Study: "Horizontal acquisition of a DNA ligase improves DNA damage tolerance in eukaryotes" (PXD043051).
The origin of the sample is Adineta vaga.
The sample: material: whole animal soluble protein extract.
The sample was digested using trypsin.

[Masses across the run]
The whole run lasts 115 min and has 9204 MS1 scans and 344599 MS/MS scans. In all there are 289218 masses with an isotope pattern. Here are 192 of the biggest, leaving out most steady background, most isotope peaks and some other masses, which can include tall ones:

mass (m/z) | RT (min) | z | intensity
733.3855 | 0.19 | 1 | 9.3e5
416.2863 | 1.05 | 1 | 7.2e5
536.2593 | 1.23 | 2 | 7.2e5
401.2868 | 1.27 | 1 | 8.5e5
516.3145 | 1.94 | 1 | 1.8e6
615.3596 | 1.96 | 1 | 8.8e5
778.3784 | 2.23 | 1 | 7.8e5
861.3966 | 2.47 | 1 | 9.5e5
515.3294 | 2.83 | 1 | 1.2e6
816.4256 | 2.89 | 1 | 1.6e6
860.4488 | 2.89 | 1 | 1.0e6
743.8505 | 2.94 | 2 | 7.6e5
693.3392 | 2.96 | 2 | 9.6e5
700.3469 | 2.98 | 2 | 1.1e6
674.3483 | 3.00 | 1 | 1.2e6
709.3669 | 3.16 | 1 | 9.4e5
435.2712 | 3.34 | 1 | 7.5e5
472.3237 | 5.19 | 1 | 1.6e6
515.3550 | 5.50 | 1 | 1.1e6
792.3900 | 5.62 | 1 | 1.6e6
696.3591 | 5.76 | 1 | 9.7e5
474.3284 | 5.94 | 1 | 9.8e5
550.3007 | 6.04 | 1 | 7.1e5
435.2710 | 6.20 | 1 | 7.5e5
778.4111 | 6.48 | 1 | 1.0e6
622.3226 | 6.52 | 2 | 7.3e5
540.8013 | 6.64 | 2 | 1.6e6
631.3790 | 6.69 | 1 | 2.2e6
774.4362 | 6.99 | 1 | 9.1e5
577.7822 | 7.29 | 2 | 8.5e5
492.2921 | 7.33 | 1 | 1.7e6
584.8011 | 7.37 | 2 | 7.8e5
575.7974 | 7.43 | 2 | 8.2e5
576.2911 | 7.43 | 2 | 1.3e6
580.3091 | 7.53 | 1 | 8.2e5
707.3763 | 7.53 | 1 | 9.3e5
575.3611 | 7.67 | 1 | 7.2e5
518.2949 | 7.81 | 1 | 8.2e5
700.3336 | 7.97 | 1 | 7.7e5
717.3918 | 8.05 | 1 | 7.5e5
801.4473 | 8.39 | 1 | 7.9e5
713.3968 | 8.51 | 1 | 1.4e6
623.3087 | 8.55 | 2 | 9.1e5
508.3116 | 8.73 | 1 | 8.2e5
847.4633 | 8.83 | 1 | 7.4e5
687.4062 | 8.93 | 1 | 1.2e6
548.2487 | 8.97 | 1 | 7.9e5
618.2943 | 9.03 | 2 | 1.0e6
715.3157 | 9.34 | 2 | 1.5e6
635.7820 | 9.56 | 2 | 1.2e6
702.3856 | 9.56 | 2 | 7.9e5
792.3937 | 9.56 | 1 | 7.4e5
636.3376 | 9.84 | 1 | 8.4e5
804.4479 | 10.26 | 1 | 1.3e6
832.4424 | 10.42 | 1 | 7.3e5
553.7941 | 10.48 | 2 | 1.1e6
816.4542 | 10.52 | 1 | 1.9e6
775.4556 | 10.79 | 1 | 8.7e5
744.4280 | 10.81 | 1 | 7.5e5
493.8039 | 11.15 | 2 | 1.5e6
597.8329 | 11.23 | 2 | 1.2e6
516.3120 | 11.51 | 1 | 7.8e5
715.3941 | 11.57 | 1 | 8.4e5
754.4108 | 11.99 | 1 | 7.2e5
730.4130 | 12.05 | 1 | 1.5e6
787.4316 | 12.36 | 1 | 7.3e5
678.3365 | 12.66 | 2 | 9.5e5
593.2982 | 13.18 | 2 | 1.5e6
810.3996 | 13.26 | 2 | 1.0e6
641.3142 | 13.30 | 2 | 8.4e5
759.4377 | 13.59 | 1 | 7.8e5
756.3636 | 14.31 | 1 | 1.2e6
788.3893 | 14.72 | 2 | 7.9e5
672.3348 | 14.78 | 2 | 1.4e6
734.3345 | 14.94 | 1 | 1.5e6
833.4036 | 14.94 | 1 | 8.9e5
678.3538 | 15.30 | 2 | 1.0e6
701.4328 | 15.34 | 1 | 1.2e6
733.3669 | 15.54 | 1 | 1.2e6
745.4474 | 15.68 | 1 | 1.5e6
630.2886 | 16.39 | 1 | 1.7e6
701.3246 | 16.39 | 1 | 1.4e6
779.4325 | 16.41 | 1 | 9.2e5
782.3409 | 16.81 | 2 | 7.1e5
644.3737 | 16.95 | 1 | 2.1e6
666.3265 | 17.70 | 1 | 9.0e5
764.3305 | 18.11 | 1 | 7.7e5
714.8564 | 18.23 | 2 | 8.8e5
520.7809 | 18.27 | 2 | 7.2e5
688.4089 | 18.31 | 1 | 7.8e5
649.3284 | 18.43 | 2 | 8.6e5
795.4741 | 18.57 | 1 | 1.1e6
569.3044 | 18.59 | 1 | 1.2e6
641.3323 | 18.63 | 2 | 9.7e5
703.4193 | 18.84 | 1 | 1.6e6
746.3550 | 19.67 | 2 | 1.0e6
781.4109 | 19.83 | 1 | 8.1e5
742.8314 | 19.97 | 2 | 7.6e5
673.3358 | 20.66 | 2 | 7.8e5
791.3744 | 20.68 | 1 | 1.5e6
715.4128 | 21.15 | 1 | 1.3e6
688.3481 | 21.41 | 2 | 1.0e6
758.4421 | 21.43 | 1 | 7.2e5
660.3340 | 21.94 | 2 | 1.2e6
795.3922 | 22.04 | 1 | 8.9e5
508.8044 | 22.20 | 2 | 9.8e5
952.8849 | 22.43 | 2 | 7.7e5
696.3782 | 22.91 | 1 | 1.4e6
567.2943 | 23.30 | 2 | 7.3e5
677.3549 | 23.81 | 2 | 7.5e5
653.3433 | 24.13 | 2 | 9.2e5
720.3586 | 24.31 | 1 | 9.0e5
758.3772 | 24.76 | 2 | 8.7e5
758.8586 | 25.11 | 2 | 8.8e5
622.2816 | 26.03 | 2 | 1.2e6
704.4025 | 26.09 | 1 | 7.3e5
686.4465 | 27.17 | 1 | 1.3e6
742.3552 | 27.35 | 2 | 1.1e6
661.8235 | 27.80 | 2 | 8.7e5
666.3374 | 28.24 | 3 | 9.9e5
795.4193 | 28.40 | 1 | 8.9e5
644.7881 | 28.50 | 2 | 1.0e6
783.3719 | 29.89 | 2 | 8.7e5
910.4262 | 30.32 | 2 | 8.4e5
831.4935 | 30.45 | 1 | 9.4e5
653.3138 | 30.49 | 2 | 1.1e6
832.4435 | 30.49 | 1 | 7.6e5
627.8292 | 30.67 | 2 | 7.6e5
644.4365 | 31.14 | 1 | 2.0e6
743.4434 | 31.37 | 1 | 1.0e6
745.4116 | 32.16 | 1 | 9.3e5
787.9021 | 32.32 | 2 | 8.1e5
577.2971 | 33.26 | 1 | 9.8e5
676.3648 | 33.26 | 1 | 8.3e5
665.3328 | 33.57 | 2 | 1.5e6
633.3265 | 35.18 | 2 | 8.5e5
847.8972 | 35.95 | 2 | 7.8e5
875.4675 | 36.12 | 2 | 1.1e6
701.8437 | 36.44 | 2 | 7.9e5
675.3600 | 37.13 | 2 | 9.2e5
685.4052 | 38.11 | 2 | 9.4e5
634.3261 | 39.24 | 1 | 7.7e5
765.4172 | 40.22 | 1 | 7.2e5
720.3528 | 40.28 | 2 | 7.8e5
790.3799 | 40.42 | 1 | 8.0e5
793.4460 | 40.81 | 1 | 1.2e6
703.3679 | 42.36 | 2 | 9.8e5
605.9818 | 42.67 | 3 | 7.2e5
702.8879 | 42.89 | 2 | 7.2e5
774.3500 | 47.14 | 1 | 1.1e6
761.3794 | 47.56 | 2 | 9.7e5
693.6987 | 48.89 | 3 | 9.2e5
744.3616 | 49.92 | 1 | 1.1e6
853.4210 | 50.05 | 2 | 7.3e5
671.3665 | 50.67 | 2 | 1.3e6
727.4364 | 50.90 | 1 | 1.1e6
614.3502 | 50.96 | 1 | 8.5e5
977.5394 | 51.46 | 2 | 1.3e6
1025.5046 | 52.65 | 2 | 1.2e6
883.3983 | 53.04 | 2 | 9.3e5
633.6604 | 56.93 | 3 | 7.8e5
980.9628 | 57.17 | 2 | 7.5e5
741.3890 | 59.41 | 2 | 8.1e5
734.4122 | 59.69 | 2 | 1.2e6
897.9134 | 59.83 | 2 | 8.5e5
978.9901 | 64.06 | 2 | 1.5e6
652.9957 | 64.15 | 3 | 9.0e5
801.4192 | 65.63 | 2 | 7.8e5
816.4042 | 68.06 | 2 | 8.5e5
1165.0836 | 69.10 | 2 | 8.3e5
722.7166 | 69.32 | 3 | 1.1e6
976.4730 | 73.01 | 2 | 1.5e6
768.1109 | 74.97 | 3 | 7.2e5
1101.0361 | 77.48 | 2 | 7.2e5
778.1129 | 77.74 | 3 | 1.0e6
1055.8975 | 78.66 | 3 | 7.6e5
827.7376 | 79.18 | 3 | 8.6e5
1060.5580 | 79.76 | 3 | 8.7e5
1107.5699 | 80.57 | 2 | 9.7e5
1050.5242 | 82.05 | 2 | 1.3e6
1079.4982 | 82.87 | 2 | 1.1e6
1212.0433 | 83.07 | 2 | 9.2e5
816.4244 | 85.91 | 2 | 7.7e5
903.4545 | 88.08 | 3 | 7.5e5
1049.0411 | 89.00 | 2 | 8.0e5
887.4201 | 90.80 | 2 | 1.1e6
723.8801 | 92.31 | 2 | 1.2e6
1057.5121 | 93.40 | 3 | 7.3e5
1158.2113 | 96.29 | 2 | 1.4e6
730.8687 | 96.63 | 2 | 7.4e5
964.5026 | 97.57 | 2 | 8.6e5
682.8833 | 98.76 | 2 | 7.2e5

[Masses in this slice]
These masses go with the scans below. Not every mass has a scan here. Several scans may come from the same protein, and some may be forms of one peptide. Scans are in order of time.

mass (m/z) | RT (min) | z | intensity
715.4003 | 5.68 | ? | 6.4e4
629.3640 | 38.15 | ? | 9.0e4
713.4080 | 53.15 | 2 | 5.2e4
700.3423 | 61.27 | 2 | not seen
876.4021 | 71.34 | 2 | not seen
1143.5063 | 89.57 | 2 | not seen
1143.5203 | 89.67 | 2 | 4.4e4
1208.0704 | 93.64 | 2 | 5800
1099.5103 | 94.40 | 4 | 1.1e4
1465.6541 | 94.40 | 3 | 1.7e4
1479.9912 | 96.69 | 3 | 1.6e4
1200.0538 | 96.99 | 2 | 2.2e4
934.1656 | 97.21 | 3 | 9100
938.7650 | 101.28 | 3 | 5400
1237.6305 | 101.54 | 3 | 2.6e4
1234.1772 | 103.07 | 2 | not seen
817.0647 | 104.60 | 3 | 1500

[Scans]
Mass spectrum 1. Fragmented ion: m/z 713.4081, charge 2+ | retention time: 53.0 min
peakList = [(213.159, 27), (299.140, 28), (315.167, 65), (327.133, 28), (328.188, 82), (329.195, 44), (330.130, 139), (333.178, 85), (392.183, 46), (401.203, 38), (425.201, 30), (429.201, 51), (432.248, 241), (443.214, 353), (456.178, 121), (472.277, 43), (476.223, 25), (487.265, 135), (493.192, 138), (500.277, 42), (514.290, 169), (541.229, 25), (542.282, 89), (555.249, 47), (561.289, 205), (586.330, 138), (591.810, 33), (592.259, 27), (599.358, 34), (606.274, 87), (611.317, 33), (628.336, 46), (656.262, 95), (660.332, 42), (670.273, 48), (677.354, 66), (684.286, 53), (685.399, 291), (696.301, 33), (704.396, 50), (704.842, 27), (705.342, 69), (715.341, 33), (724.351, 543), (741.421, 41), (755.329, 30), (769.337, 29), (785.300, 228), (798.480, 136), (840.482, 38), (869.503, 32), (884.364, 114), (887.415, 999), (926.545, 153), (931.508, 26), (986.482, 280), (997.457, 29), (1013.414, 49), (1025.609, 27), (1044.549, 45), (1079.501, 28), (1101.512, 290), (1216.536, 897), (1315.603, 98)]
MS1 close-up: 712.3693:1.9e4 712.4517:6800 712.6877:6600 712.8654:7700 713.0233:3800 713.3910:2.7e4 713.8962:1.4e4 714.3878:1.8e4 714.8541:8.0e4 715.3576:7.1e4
Peak labels:
y3 329.195
b4 401.203
a5 472.277
y5 487.265
b5 500.277
y6 586.330
b6 628.336
y7 685.399
parent-H2O(2+) 704.396
b7 741.421
y8 798.480
b8 840.482
y9 926.545
y10 1025.609
Candidate peptides:
1) LETGVQIVVGTPGR [near certain, 99%]
Protein: a variant or close relative of RNA helicase (EDS130_LOCUS23447, A0A814TYV4, Adineta ricciae)

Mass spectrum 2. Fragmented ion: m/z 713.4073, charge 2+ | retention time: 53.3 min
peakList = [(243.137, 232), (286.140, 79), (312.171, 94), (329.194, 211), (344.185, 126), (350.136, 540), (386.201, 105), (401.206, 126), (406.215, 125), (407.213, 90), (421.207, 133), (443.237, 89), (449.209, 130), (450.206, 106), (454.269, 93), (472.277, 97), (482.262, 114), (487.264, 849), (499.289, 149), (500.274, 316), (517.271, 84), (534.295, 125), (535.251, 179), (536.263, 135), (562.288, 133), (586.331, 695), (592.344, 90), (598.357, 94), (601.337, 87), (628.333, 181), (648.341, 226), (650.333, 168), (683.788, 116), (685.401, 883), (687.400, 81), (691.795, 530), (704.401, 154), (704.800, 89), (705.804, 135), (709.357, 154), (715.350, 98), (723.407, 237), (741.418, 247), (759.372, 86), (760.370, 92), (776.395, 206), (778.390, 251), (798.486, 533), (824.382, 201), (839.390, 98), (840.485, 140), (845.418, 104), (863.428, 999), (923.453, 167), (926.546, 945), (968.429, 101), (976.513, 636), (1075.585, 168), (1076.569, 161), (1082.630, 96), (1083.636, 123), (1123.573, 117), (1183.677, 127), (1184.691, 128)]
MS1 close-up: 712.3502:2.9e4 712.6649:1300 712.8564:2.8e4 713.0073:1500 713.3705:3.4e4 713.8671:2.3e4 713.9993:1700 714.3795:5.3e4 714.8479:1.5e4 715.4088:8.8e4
The same precursor as scan 1 and at about the same time. Recurring here: scan 1's b7, b8, y3, y5, y6, y7, y8 and y9.
Peak labels:
b2 243.137
y3-NH3 312.171
y3 329.194
b3 344.185
b4 401.206
a5 472.277
b5-H2O 482.262
y5 487.264
b5 500.274
y6 586.331
y12(2+) 592.344
b6 628.333
y7 685.401
parent-H2O(2+) 704.401
b7-H2O 723.407
b7 741.418
y8 798.486
b8 840.485
y9 926.546
y11 1082.630
y11+i 1083.636
y12 1183.677
Candidate peptides:
1) LETGVQIVVGTPGR [near certain, 99%]
Protein: a variant or close relative of RNA helicase (EDS130_LOCUS23447, A0A814TYV4, Adineta ricciae)

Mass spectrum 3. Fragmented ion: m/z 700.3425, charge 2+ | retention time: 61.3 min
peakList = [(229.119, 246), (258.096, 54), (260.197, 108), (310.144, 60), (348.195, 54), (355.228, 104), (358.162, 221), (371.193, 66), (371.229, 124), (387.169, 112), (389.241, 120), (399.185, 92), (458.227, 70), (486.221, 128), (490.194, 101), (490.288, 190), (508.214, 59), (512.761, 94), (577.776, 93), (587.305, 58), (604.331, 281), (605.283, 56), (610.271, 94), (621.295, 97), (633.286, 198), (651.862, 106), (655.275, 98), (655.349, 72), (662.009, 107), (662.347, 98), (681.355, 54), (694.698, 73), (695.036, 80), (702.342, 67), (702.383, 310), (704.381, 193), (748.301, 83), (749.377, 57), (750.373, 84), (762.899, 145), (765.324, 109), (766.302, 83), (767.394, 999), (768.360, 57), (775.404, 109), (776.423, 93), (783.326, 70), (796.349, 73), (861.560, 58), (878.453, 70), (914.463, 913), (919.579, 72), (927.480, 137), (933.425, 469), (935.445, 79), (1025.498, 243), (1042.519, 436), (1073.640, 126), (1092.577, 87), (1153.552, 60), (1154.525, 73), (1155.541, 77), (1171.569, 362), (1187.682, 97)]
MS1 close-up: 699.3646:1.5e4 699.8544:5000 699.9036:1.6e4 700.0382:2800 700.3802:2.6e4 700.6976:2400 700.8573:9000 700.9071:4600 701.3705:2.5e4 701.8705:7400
Peak labels:
b2 229.119
y2 260.197
b3 358.162
int. LEQ 371.193
y3-H2O 371.229
y3 389.241
a4 458.227
b4 486.221
y4 490.288
y8-H2O(2+) 512.761
y9-NH3(2+) 577.776
y5-NH3 587.305
y5 604.331
b5 633.286
y6-H2O 749.377
y6-NH3 750.373
y6 767.394
a6 768.360
b6 796.349
y7 914.463
y8-NH3 1025.498
y8 1042.519
y9-H2O 1153.552
y9-NH3 1154.525
y9 1171.569
Candidate peptides:
1) DLEQFYNTEIK [near certain, 99%]
Protein: a variant or close relative of RNA helicase (EDS130_LOCUS23447, A0A814TYV4, Adineta ricciae)

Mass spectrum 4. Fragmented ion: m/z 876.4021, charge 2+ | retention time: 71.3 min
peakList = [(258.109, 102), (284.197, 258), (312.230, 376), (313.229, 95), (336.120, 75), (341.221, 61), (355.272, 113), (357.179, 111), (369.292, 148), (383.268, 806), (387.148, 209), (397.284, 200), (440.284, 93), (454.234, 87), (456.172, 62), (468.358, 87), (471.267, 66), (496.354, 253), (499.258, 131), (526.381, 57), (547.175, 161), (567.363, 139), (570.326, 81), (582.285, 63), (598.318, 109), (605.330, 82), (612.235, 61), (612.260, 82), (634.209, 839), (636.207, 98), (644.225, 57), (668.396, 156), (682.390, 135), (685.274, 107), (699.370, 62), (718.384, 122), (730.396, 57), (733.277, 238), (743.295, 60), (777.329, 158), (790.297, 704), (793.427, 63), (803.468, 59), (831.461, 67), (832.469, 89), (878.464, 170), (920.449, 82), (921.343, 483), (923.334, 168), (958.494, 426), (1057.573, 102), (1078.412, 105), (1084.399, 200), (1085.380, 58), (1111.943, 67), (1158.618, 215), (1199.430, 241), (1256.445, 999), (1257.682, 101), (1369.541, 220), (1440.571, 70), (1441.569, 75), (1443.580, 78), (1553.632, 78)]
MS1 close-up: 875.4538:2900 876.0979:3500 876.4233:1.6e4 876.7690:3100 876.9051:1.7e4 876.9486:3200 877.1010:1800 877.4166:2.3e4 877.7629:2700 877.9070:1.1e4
Peak labels:
int. VLA 284.197
b3 312.230
int. GDY 336.120
a4 355.272
int. ALGD 357.179
b4 383.268
y3 387.148
int. VLAL 397.284
a5 468.358
b5 496.354
y4 547.175
y5 634.209
b7 668.396
y12(2+) 685.274
y6 733.277
y14(2+) 777.329
y7 790.297
a8 803.468
b8 831.461
y8 921.343
y9 1084.399
y10 1199.430
y11 1256.445
y12 1369.541
y13 1440.571
y13+i 1441.569
y14 1553.632
Candidate peptides:
1) VVLALGDYMGVSC[+57.0215]HAC[+57.0215] [near certain, 99%]
Protein: a variant or close relative of RNA helicase (EDS130_LOCUS23447, A0A814TYV4, Adineta ricciae)

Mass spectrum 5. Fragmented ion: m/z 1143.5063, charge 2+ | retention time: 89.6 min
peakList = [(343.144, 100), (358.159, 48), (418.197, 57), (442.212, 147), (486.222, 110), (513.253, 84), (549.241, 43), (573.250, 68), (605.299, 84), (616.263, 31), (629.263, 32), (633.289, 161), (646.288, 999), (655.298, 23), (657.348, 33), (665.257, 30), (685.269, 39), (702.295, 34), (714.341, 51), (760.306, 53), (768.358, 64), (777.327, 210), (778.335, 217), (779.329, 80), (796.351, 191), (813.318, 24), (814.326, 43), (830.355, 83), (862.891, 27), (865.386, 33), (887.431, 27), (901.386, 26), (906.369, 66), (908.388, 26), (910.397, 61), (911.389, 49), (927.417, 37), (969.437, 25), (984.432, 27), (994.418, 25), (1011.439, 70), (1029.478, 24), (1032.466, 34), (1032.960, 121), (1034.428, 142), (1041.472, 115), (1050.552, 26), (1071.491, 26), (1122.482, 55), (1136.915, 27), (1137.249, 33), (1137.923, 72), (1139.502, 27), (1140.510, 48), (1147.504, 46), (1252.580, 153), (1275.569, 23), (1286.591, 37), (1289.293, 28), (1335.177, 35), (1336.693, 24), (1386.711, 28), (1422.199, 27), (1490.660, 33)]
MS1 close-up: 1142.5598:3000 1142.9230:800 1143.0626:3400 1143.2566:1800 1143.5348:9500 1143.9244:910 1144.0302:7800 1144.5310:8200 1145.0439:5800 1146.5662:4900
Peak labels:
int. PMN 343.144
b3 358.159
y4 418.197
int. PMNV 442.212
b4 486.222
y5 549.241
b5-NH3 616.263
y6-NH3 629.263
b5 633.289
y6 646.288
y7-NH3 760.306
a6 768.358
y7 777.327
b6-H2O 778.335
b6-NH3 779.329
b6 796.351
y8 906.369
b7 910.397
b8-NH3 994.418
b8 1011.439
y9 1034.428
b9-NH3 1122.482
b9 1139.502
y10 1147.504
b10 1252.580
y11 1275.569
y13 1490.660
Candidate peptides:
1) DIEQFYNTQIQEMPMNVAD [near certain, 99%]
Protein: a variant or close relative of RNA helicase (EDS130_LOCUS23447, A0A814TYV4, Adineta ricciae)

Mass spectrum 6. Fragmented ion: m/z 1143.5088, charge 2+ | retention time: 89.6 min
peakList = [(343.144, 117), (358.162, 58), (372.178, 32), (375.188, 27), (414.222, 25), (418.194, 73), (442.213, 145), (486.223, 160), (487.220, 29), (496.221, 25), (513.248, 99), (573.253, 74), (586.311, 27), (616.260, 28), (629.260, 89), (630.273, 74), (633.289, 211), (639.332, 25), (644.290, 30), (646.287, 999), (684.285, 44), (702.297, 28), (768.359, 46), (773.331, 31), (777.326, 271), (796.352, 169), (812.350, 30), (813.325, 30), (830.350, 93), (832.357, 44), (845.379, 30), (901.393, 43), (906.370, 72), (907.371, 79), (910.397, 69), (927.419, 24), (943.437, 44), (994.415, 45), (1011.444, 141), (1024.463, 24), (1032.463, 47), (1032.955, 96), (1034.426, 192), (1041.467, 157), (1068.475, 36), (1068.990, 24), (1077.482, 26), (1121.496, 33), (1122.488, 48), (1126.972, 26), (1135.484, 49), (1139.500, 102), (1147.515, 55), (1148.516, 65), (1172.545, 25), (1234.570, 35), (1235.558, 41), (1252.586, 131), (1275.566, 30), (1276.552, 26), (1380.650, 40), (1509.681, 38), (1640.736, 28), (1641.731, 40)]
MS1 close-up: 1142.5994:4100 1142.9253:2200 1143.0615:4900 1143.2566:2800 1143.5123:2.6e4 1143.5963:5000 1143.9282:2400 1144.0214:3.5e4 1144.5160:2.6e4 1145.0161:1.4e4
Same precursor as scan 5 and at about the same time. Shared peaks include that scan's b10, y4, y6, y7, y8, y9, y10 and y11.
Peak labels:
int. PMN 343.144
b3 358.162
y4 418.194
int. PMNV 442.213
b4 486.223
int. PMNVA 513.248
b5-NH3 616.260
y6-NH3 629.260
b5 633.289
y6 646.287
a6 768.359
y7 777.326
b6 796.352
y8 906.370
y8+i 907.371
b7 910.397
b8-NH3 994.415
b8 1011.444
y9 1034.426
b9-H2O 1121.496
b9 1139.500
y10 1147.515
y10+i 1148.516
b10-H2O 1234.570
b10-NH3 1235.558
b10 1252.586
y11 1275.566
b11 1380.650
b12 1509.681
b13 1640.736
b13+i 1641.731
Candidate peptides:
1) DIEQFYNTQIQEMPMNVAD [near certain, 99%]
Protein: a variant or close relative of RNA helicase (EDS130_LOCUS23447, A0A814TYV4, Adineta ricciae)

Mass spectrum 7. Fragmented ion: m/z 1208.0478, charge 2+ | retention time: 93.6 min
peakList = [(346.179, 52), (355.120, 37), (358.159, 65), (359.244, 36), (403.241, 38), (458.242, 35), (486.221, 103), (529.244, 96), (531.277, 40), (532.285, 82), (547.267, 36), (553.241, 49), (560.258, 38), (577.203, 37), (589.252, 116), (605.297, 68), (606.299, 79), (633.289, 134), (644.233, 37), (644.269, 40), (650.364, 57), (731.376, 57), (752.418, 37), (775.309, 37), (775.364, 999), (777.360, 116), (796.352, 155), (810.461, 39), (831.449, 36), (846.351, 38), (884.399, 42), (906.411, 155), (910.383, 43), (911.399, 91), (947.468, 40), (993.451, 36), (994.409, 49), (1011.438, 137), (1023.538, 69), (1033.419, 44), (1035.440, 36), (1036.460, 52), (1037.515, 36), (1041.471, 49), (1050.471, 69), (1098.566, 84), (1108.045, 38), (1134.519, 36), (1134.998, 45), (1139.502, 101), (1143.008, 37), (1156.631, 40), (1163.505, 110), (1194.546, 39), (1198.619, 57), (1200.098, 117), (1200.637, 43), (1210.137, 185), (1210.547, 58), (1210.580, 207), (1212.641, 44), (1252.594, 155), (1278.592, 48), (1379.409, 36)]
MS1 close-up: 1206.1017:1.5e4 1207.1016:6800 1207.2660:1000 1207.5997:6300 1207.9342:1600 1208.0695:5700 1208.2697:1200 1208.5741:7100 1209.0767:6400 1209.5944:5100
Against scan 6, this peptide measures about 129.08 Da heavier. Recurring here: that scan's b3, b4, b5, b6, b7, b8, b9 and b10. Shifted by that mass: scan 6's y6 to 775.364 (y7 here), y7 to 906.411 (y8 here), y8 to 1035.440 (y9 here), y9 to 1163.505 (y10 here).
Peak labels:
b3 358.159
b4 486.221
int. PM[+15.9949]NVA 529.244
y5 531.277
int. QFYN 553.241
a5 605.297
b5 633.289
int. PM[+15.9949]NVAD 644.269
y7 775.364
b6 796.352
y8 906.411
b7 910.383
b8-NH3 994.409
b8 1011.438
y9 1035.440
b9 1139.502
y10 1163.505
b10 1252.594
Candidate peptides:
1) DIEQFYNTQIQEMPM[+15.9949]NVADL [likely, 75%]
2) DIEQFYNTQIQEMP[+15.9949]MNVADL [long shot, 20%]
Protein: a variant or close relative of RNA helicase (EDS130_LOCUS23447, A0A814TYV4, Adineta ricciae)

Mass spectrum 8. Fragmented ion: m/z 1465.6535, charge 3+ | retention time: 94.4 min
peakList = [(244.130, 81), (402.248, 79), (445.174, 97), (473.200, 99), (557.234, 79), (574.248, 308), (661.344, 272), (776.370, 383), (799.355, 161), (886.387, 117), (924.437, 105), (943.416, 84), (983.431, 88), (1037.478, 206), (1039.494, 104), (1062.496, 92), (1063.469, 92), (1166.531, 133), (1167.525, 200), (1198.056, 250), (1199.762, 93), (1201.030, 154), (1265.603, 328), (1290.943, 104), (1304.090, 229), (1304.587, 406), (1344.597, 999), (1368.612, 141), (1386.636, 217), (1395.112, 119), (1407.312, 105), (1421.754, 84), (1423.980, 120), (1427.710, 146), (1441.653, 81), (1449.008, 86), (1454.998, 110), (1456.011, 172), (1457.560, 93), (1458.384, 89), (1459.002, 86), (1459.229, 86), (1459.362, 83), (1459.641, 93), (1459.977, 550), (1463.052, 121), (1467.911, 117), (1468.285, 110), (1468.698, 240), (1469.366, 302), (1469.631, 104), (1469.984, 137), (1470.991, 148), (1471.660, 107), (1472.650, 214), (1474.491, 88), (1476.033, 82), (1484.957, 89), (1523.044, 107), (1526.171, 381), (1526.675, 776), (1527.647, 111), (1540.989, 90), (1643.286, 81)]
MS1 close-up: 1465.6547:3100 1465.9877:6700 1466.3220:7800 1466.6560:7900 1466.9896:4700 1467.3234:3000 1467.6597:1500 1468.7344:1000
Peak labels: none
Candidate peptides: none found

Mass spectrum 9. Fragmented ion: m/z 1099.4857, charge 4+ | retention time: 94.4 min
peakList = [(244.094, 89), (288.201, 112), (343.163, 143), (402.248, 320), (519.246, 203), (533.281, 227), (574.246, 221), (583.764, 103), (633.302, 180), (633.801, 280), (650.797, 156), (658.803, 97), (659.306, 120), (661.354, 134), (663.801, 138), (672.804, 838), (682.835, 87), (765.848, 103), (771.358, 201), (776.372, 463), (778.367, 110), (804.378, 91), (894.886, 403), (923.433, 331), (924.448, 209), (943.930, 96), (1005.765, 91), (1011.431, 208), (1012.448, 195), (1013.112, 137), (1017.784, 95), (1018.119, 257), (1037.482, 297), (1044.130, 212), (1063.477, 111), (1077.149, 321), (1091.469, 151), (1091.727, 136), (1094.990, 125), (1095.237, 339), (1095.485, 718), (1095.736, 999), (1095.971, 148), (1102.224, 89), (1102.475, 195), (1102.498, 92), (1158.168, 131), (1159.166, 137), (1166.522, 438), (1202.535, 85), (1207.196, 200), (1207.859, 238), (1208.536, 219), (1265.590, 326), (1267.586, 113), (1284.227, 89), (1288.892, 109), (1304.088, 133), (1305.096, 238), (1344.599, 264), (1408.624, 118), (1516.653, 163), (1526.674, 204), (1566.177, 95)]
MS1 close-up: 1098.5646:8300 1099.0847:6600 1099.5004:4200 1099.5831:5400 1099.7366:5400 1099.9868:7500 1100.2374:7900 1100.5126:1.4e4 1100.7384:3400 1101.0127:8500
Peak labels: none
Candidate peptides: unknown

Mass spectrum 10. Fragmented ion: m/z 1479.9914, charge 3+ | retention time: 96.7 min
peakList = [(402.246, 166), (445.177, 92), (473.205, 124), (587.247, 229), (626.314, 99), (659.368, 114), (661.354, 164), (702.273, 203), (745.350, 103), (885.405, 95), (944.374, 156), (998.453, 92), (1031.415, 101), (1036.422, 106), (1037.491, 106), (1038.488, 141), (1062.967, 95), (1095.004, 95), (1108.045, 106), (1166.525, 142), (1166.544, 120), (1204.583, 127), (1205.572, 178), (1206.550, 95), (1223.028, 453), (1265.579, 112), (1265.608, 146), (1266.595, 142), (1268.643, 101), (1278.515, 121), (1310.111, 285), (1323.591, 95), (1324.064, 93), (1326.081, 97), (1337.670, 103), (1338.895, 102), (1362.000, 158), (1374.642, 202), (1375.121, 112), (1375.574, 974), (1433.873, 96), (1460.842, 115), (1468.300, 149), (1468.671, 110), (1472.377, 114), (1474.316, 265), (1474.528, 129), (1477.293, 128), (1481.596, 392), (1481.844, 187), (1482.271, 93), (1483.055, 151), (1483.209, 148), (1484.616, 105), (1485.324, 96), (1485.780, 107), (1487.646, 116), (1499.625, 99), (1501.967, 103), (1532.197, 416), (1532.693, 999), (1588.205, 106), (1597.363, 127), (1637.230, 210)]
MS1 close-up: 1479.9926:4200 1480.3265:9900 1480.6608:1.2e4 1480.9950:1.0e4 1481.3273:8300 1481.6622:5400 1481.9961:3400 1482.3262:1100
Peak labels: none
Candidate peptides: no reliable match

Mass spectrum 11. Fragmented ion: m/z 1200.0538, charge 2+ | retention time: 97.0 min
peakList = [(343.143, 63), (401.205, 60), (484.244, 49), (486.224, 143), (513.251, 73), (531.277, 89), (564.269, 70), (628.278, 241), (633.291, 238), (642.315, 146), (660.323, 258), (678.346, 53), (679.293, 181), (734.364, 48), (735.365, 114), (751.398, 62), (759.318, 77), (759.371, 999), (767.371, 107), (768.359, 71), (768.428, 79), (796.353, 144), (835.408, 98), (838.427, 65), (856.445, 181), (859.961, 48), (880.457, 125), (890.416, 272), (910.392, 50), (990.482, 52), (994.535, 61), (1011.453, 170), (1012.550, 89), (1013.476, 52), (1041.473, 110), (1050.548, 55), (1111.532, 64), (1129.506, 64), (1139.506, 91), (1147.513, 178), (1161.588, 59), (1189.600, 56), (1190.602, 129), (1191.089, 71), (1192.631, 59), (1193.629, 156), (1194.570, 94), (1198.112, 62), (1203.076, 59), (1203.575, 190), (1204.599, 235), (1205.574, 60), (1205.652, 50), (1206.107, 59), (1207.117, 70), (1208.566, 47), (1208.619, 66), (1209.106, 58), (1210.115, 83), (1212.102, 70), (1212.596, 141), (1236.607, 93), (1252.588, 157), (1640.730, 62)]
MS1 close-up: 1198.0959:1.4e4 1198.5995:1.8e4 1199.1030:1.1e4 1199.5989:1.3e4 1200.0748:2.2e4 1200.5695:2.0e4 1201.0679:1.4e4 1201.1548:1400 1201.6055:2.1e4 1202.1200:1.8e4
Relative to scan 6, this peptide measures about 113.09 Da heavier. The peaks in common include scan 6's b4, b5, b6, b7, b8, b9, b10 and b13. Shifted by that mass: scan 6's y4 to 531.277 (y5 here), y6 to 759.371 (y7 here), y7 to 890.416 (y8 here), y9 to 1147.513 (y10 here).
Peak labels:
int. PMN 343.143
b4 486.224
int. PMNVA 513.251
y5 531.277
int. PMNVAD 628.278
b5 633.291
y7 759.371
a6 768.359
b6 796.353
y8 890.416
b7 910.392
b8 1011.453
y10-H2O 1129.506
b9 1139.506
y10 1147.513
b10 1252.588
b13 1640.730
Candidate peptides:
1) DIEQFYNTQIQEMPMNVADL [near certain, 99%]
Protein: a variant or close relative of RNA helicase (EDS130_LOCUS23447, A0A814TYV4, Adineta ricciae)

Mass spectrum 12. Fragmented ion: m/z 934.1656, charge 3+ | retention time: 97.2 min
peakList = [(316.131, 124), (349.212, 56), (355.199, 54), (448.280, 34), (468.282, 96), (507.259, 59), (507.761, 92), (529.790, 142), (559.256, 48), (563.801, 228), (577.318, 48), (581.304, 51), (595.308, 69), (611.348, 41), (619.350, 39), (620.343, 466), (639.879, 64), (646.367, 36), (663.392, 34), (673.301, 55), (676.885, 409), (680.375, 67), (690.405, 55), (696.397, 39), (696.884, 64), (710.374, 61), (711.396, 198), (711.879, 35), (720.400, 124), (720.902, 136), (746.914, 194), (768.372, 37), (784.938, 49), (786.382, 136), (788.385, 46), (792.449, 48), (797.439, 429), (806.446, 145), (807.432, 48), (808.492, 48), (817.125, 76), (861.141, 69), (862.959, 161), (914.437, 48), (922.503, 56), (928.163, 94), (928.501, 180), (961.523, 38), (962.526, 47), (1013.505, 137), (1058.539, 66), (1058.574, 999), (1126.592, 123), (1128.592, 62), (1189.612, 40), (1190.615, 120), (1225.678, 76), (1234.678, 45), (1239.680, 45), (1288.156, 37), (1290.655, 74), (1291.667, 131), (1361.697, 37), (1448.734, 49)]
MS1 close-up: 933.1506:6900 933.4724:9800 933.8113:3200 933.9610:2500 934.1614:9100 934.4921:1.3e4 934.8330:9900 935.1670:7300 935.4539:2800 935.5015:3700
Peak labels:
b3-H2O 316.131
y3 349.212
y4 448.280
b5 559.256
y5 577.318
int. PQNIQ 581.304
b6 673.301
int. PQNIQV 680.375
y6 690.405
b7-H2O 768.372
b7 786.382
b8 914.437
parent-H2O(3+) 928.163
parent-NH3(3+) 928.501
b9 1013.505
b10 1126.592
y23-NH3(2+) 1225.678
b11 1239.680
y12 1290.655
y13 1361.697
y14 1448.734
Candidate peptides:
1) TTMPQNIQVILLSAAMPSDVLEVTTK [near certain, 99%]
Protein: a variant or close relative of RNA helicase (EDS130_LOCUS23447, A0A814TYV4, Adineta ricciae)

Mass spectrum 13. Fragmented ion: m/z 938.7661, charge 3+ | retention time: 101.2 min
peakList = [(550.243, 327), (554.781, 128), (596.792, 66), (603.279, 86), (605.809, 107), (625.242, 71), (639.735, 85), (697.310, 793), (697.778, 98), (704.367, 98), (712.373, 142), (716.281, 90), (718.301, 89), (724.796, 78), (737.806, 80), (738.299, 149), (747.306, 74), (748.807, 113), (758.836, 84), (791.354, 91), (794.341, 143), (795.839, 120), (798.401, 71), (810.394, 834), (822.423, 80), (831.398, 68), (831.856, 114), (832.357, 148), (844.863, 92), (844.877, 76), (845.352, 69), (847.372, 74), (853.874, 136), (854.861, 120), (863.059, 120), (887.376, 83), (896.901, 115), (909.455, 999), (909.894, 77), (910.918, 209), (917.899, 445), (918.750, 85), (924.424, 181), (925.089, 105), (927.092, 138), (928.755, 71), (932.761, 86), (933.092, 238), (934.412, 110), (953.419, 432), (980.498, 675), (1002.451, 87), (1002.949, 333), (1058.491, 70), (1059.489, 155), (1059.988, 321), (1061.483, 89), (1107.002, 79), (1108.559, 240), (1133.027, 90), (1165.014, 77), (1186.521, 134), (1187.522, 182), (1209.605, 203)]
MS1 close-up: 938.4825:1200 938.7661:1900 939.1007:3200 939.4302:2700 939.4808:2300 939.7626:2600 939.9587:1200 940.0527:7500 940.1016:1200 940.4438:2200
Peak labels:
y4 550.243
y5 697.310
y6 810.394
y7 909.455
b15(2+) 917.899
parent-H2O(3+) 932.761
parent-NH3(3+) 933.092
b16(2+) 953.419
y8 980.498
b17(2+) 1002.949
b18(2+) 1059.489
b18(2+)+i 1059.988
b19(2+) 1133.027
Candidate peptides:
1) M[+15.9949]DTLC[+57.0215]DLYETM[+15.9949]SITKAVIFC[+57.0215]NTR [toss-up, 60%]
Protein: a variant or close relative of RNA helicase (EDS130_LOCUS23447, A0A814TYV4, Adineta ricciae), if the peptide is right

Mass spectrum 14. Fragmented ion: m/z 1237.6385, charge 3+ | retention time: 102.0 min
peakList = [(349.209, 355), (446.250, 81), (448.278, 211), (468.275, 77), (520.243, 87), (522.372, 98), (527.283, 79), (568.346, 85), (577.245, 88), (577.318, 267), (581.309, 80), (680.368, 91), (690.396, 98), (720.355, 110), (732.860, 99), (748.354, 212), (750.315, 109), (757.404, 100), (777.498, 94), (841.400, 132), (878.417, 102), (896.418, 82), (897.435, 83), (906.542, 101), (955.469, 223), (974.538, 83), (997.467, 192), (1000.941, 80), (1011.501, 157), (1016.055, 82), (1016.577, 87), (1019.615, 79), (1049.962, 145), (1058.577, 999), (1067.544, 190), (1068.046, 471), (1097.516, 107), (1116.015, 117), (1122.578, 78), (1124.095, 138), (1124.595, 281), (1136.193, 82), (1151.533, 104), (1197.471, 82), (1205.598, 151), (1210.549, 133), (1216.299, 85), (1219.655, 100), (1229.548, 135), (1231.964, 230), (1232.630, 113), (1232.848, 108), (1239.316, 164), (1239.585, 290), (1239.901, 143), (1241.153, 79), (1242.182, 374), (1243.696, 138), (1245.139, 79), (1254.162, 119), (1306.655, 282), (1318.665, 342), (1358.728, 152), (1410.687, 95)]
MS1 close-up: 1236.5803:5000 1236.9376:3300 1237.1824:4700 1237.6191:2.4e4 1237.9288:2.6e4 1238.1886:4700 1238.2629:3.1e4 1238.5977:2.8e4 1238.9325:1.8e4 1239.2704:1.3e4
Peak labels:
y3 349.209
y4 448.278
int. QIYD 520.243
int. PQNIQ 581.309
a6 720.355
y14(2+) 732.860
b6 748.354
y19(2+) 1016.055
b9 1097.516
y11 1205.598
b10-H2O 1210.549
parent-NH3(3+) 1231.964
y23(2+) 1242.182
y12 1306.655
Candidate peptides:
1) EQIYDVFTTMPQNIQVILLSATMPSDVLDVTTK [very likely, 90%]
Protein: a variant or close relative of RNA helicase (EDS130_LOCUS23447, A0A814TYV4, Adineta ricciae)

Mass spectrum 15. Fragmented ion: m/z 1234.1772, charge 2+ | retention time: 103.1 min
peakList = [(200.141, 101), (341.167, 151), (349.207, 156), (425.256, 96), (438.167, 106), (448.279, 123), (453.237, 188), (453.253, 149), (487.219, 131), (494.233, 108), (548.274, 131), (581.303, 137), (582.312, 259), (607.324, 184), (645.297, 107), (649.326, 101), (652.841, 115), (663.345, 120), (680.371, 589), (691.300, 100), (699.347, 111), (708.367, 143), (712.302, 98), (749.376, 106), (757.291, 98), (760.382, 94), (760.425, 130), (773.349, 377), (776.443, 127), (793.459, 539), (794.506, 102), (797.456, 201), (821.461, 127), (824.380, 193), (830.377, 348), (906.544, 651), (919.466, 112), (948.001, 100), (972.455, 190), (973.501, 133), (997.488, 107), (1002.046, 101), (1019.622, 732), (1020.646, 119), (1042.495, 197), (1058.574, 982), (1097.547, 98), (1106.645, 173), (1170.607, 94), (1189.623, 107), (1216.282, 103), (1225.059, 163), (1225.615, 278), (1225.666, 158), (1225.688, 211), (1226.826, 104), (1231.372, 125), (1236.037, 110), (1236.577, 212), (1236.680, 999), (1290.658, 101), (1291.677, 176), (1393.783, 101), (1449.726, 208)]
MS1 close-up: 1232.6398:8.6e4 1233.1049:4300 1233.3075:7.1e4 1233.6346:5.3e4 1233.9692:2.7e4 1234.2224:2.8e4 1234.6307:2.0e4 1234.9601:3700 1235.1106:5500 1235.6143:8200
Against scan 12, the neutral mass is about 333.14 Da lighter. Recurring here: that scan's y3, y4 and y12. Shifted by that mass: that scan's b7 to 453.253 (b4 here), b8 to 581.303 (b5 here), b9 to 680.371 (b6 here), b10 to 793.459 (b7 here), b11 to 906.544 (b8 here).
Peak labels:
y3 349.207
y4 448.279
b4 453.253
b5 581.303
b6-NH3 663.345
b6 680.371
b7-NH3 776.443
b7 793.459
b8 906.544
y9-H2O 973.501
b9 1019.622
b10 1106.645
parent-NH3(2+) 1225.666
y12 1290.658
Candidate peptides:
1) PQNIQVILLSAAMPSDVLEVTTK [very likely, 90%]
Protein: a variant or close relative of RNA helicase (EDS130_LOCUS23447, A0A814TYV4, Adineta ricciae)

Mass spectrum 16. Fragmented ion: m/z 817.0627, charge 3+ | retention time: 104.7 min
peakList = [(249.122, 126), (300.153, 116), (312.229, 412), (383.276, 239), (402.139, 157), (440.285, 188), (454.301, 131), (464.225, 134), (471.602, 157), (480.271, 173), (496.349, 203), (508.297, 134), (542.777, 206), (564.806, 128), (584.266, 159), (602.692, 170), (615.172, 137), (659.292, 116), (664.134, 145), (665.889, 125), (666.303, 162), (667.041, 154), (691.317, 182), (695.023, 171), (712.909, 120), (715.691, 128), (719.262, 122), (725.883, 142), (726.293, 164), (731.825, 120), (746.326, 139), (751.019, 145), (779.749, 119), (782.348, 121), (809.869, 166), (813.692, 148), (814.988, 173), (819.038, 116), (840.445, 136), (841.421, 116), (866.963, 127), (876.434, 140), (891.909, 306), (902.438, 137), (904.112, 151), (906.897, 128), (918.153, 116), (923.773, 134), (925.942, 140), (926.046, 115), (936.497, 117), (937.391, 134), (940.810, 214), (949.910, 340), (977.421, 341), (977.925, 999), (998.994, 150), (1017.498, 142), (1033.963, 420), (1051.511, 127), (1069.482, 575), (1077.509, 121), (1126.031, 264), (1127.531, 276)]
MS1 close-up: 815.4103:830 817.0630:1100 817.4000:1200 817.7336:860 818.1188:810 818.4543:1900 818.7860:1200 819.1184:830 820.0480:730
Against scan 4, this peptide measures about 697.38 Da heavier. Shared peaks include scan 4's b3 and b5. Shifted by that mass, divided by the ion's charge: scan 4's y12(2+) to 1033.963 (y19(2+) here), y14(2+) to 1126.031 (y21(2+) here).
Peak labels:
b3 312.229
b5 496.349
y10(2+) 542.777
y12(2+) 666.303
y21(3+) 751.019
y15(2+) 809.869
y8 876.434
y18(2+) 977.421
y19(2+) 1033.963
y20(2+) 1069.482
y21(2+) 1126.031
Candidate peptides:
1) VVLALGDYMGVSC[+57.0215]HAC[+57.0215]IGGTNVR [very likely, 90%]
Protein: a variant or close relative of RNA helicase (EDS130_LOCUS23447, A0A814TYV4, Adineta ricciae)

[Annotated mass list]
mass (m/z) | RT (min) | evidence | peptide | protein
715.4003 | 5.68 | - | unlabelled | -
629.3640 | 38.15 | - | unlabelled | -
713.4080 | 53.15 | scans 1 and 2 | LETGVQIVVGTPGR | a variant or close relative of RNA helicase (A0A814TYV4)
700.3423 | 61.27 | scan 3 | DLEQFYNTEIK | a variant or close relative of RNA helicase (A0A814TYV4)
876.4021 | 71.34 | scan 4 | VVLALGDYMGVSC[+57.0215]HAC[+57.0215] | a variant or close relative of RNA helicase (A0A814TYV4)
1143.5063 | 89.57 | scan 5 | DIEQFYNTQIQEMPMNVAD | a variant or close relative of RNA helicase (A0A814TYV4)
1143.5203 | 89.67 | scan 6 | DIEQFYNTQIQEMPMNVAD | a variant or close relative of RNA helicase (A0A814TYV4)
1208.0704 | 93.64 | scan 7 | DIEQFYNTQIQEMPM[+15.9949]NVADL (site uncertain) | a variant or close relative of RNA helicase (A0A814TYV4)
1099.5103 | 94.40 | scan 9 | unlabelled | -
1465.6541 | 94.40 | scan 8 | unlabelled | -
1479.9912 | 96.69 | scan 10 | unlabelled | -
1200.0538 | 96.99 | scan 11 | DIEQFYNTQIQEMPMNVADL | a variant or close relative of RNA helicase (A0A814TYV4)
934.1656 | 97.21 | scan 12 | TTMPQNIQVILLSAAMPSDVLEVTTK | a variant or close relative of RNA helicase (A0A814TYV4)
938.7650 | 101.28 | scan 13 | M[+15.9949]DTLC[+57.0215]DLYETM[+15.9949]SITKAVIFC[+57.0215]NTR (uncertain) | a variant or close relative of RNA helicase (A0A814TYV4), if the peptide is right
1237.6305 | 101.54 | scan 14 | EQIYDVFTTMPQNIQVILLSATMPSDVLDVTTK | a variant or close relative of RNA helicase (A0A814TYV4)
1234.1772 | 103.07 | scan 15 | PQNIQVILLSAAMPSDVLEVTTK | a variant or close relative of RNA helicase (A0A814TYV4)
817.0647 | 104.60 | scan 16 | VVLALGDYMGVSC[+57.0215]HAC[+57.0215]IGGTNVR | a variant or close relative of RNA helicase (A0A814TYV4)

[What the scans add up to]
- Scans 1, 2, 3, 4, 5, 6, 7, 11, 12, 14, 15 and 16: 9 peptides of RNA helicase (EDS130_LOCUS23447, A0A814TYV4, Adineta ricciae) or of its close relatives. Scan 13 may belong here too.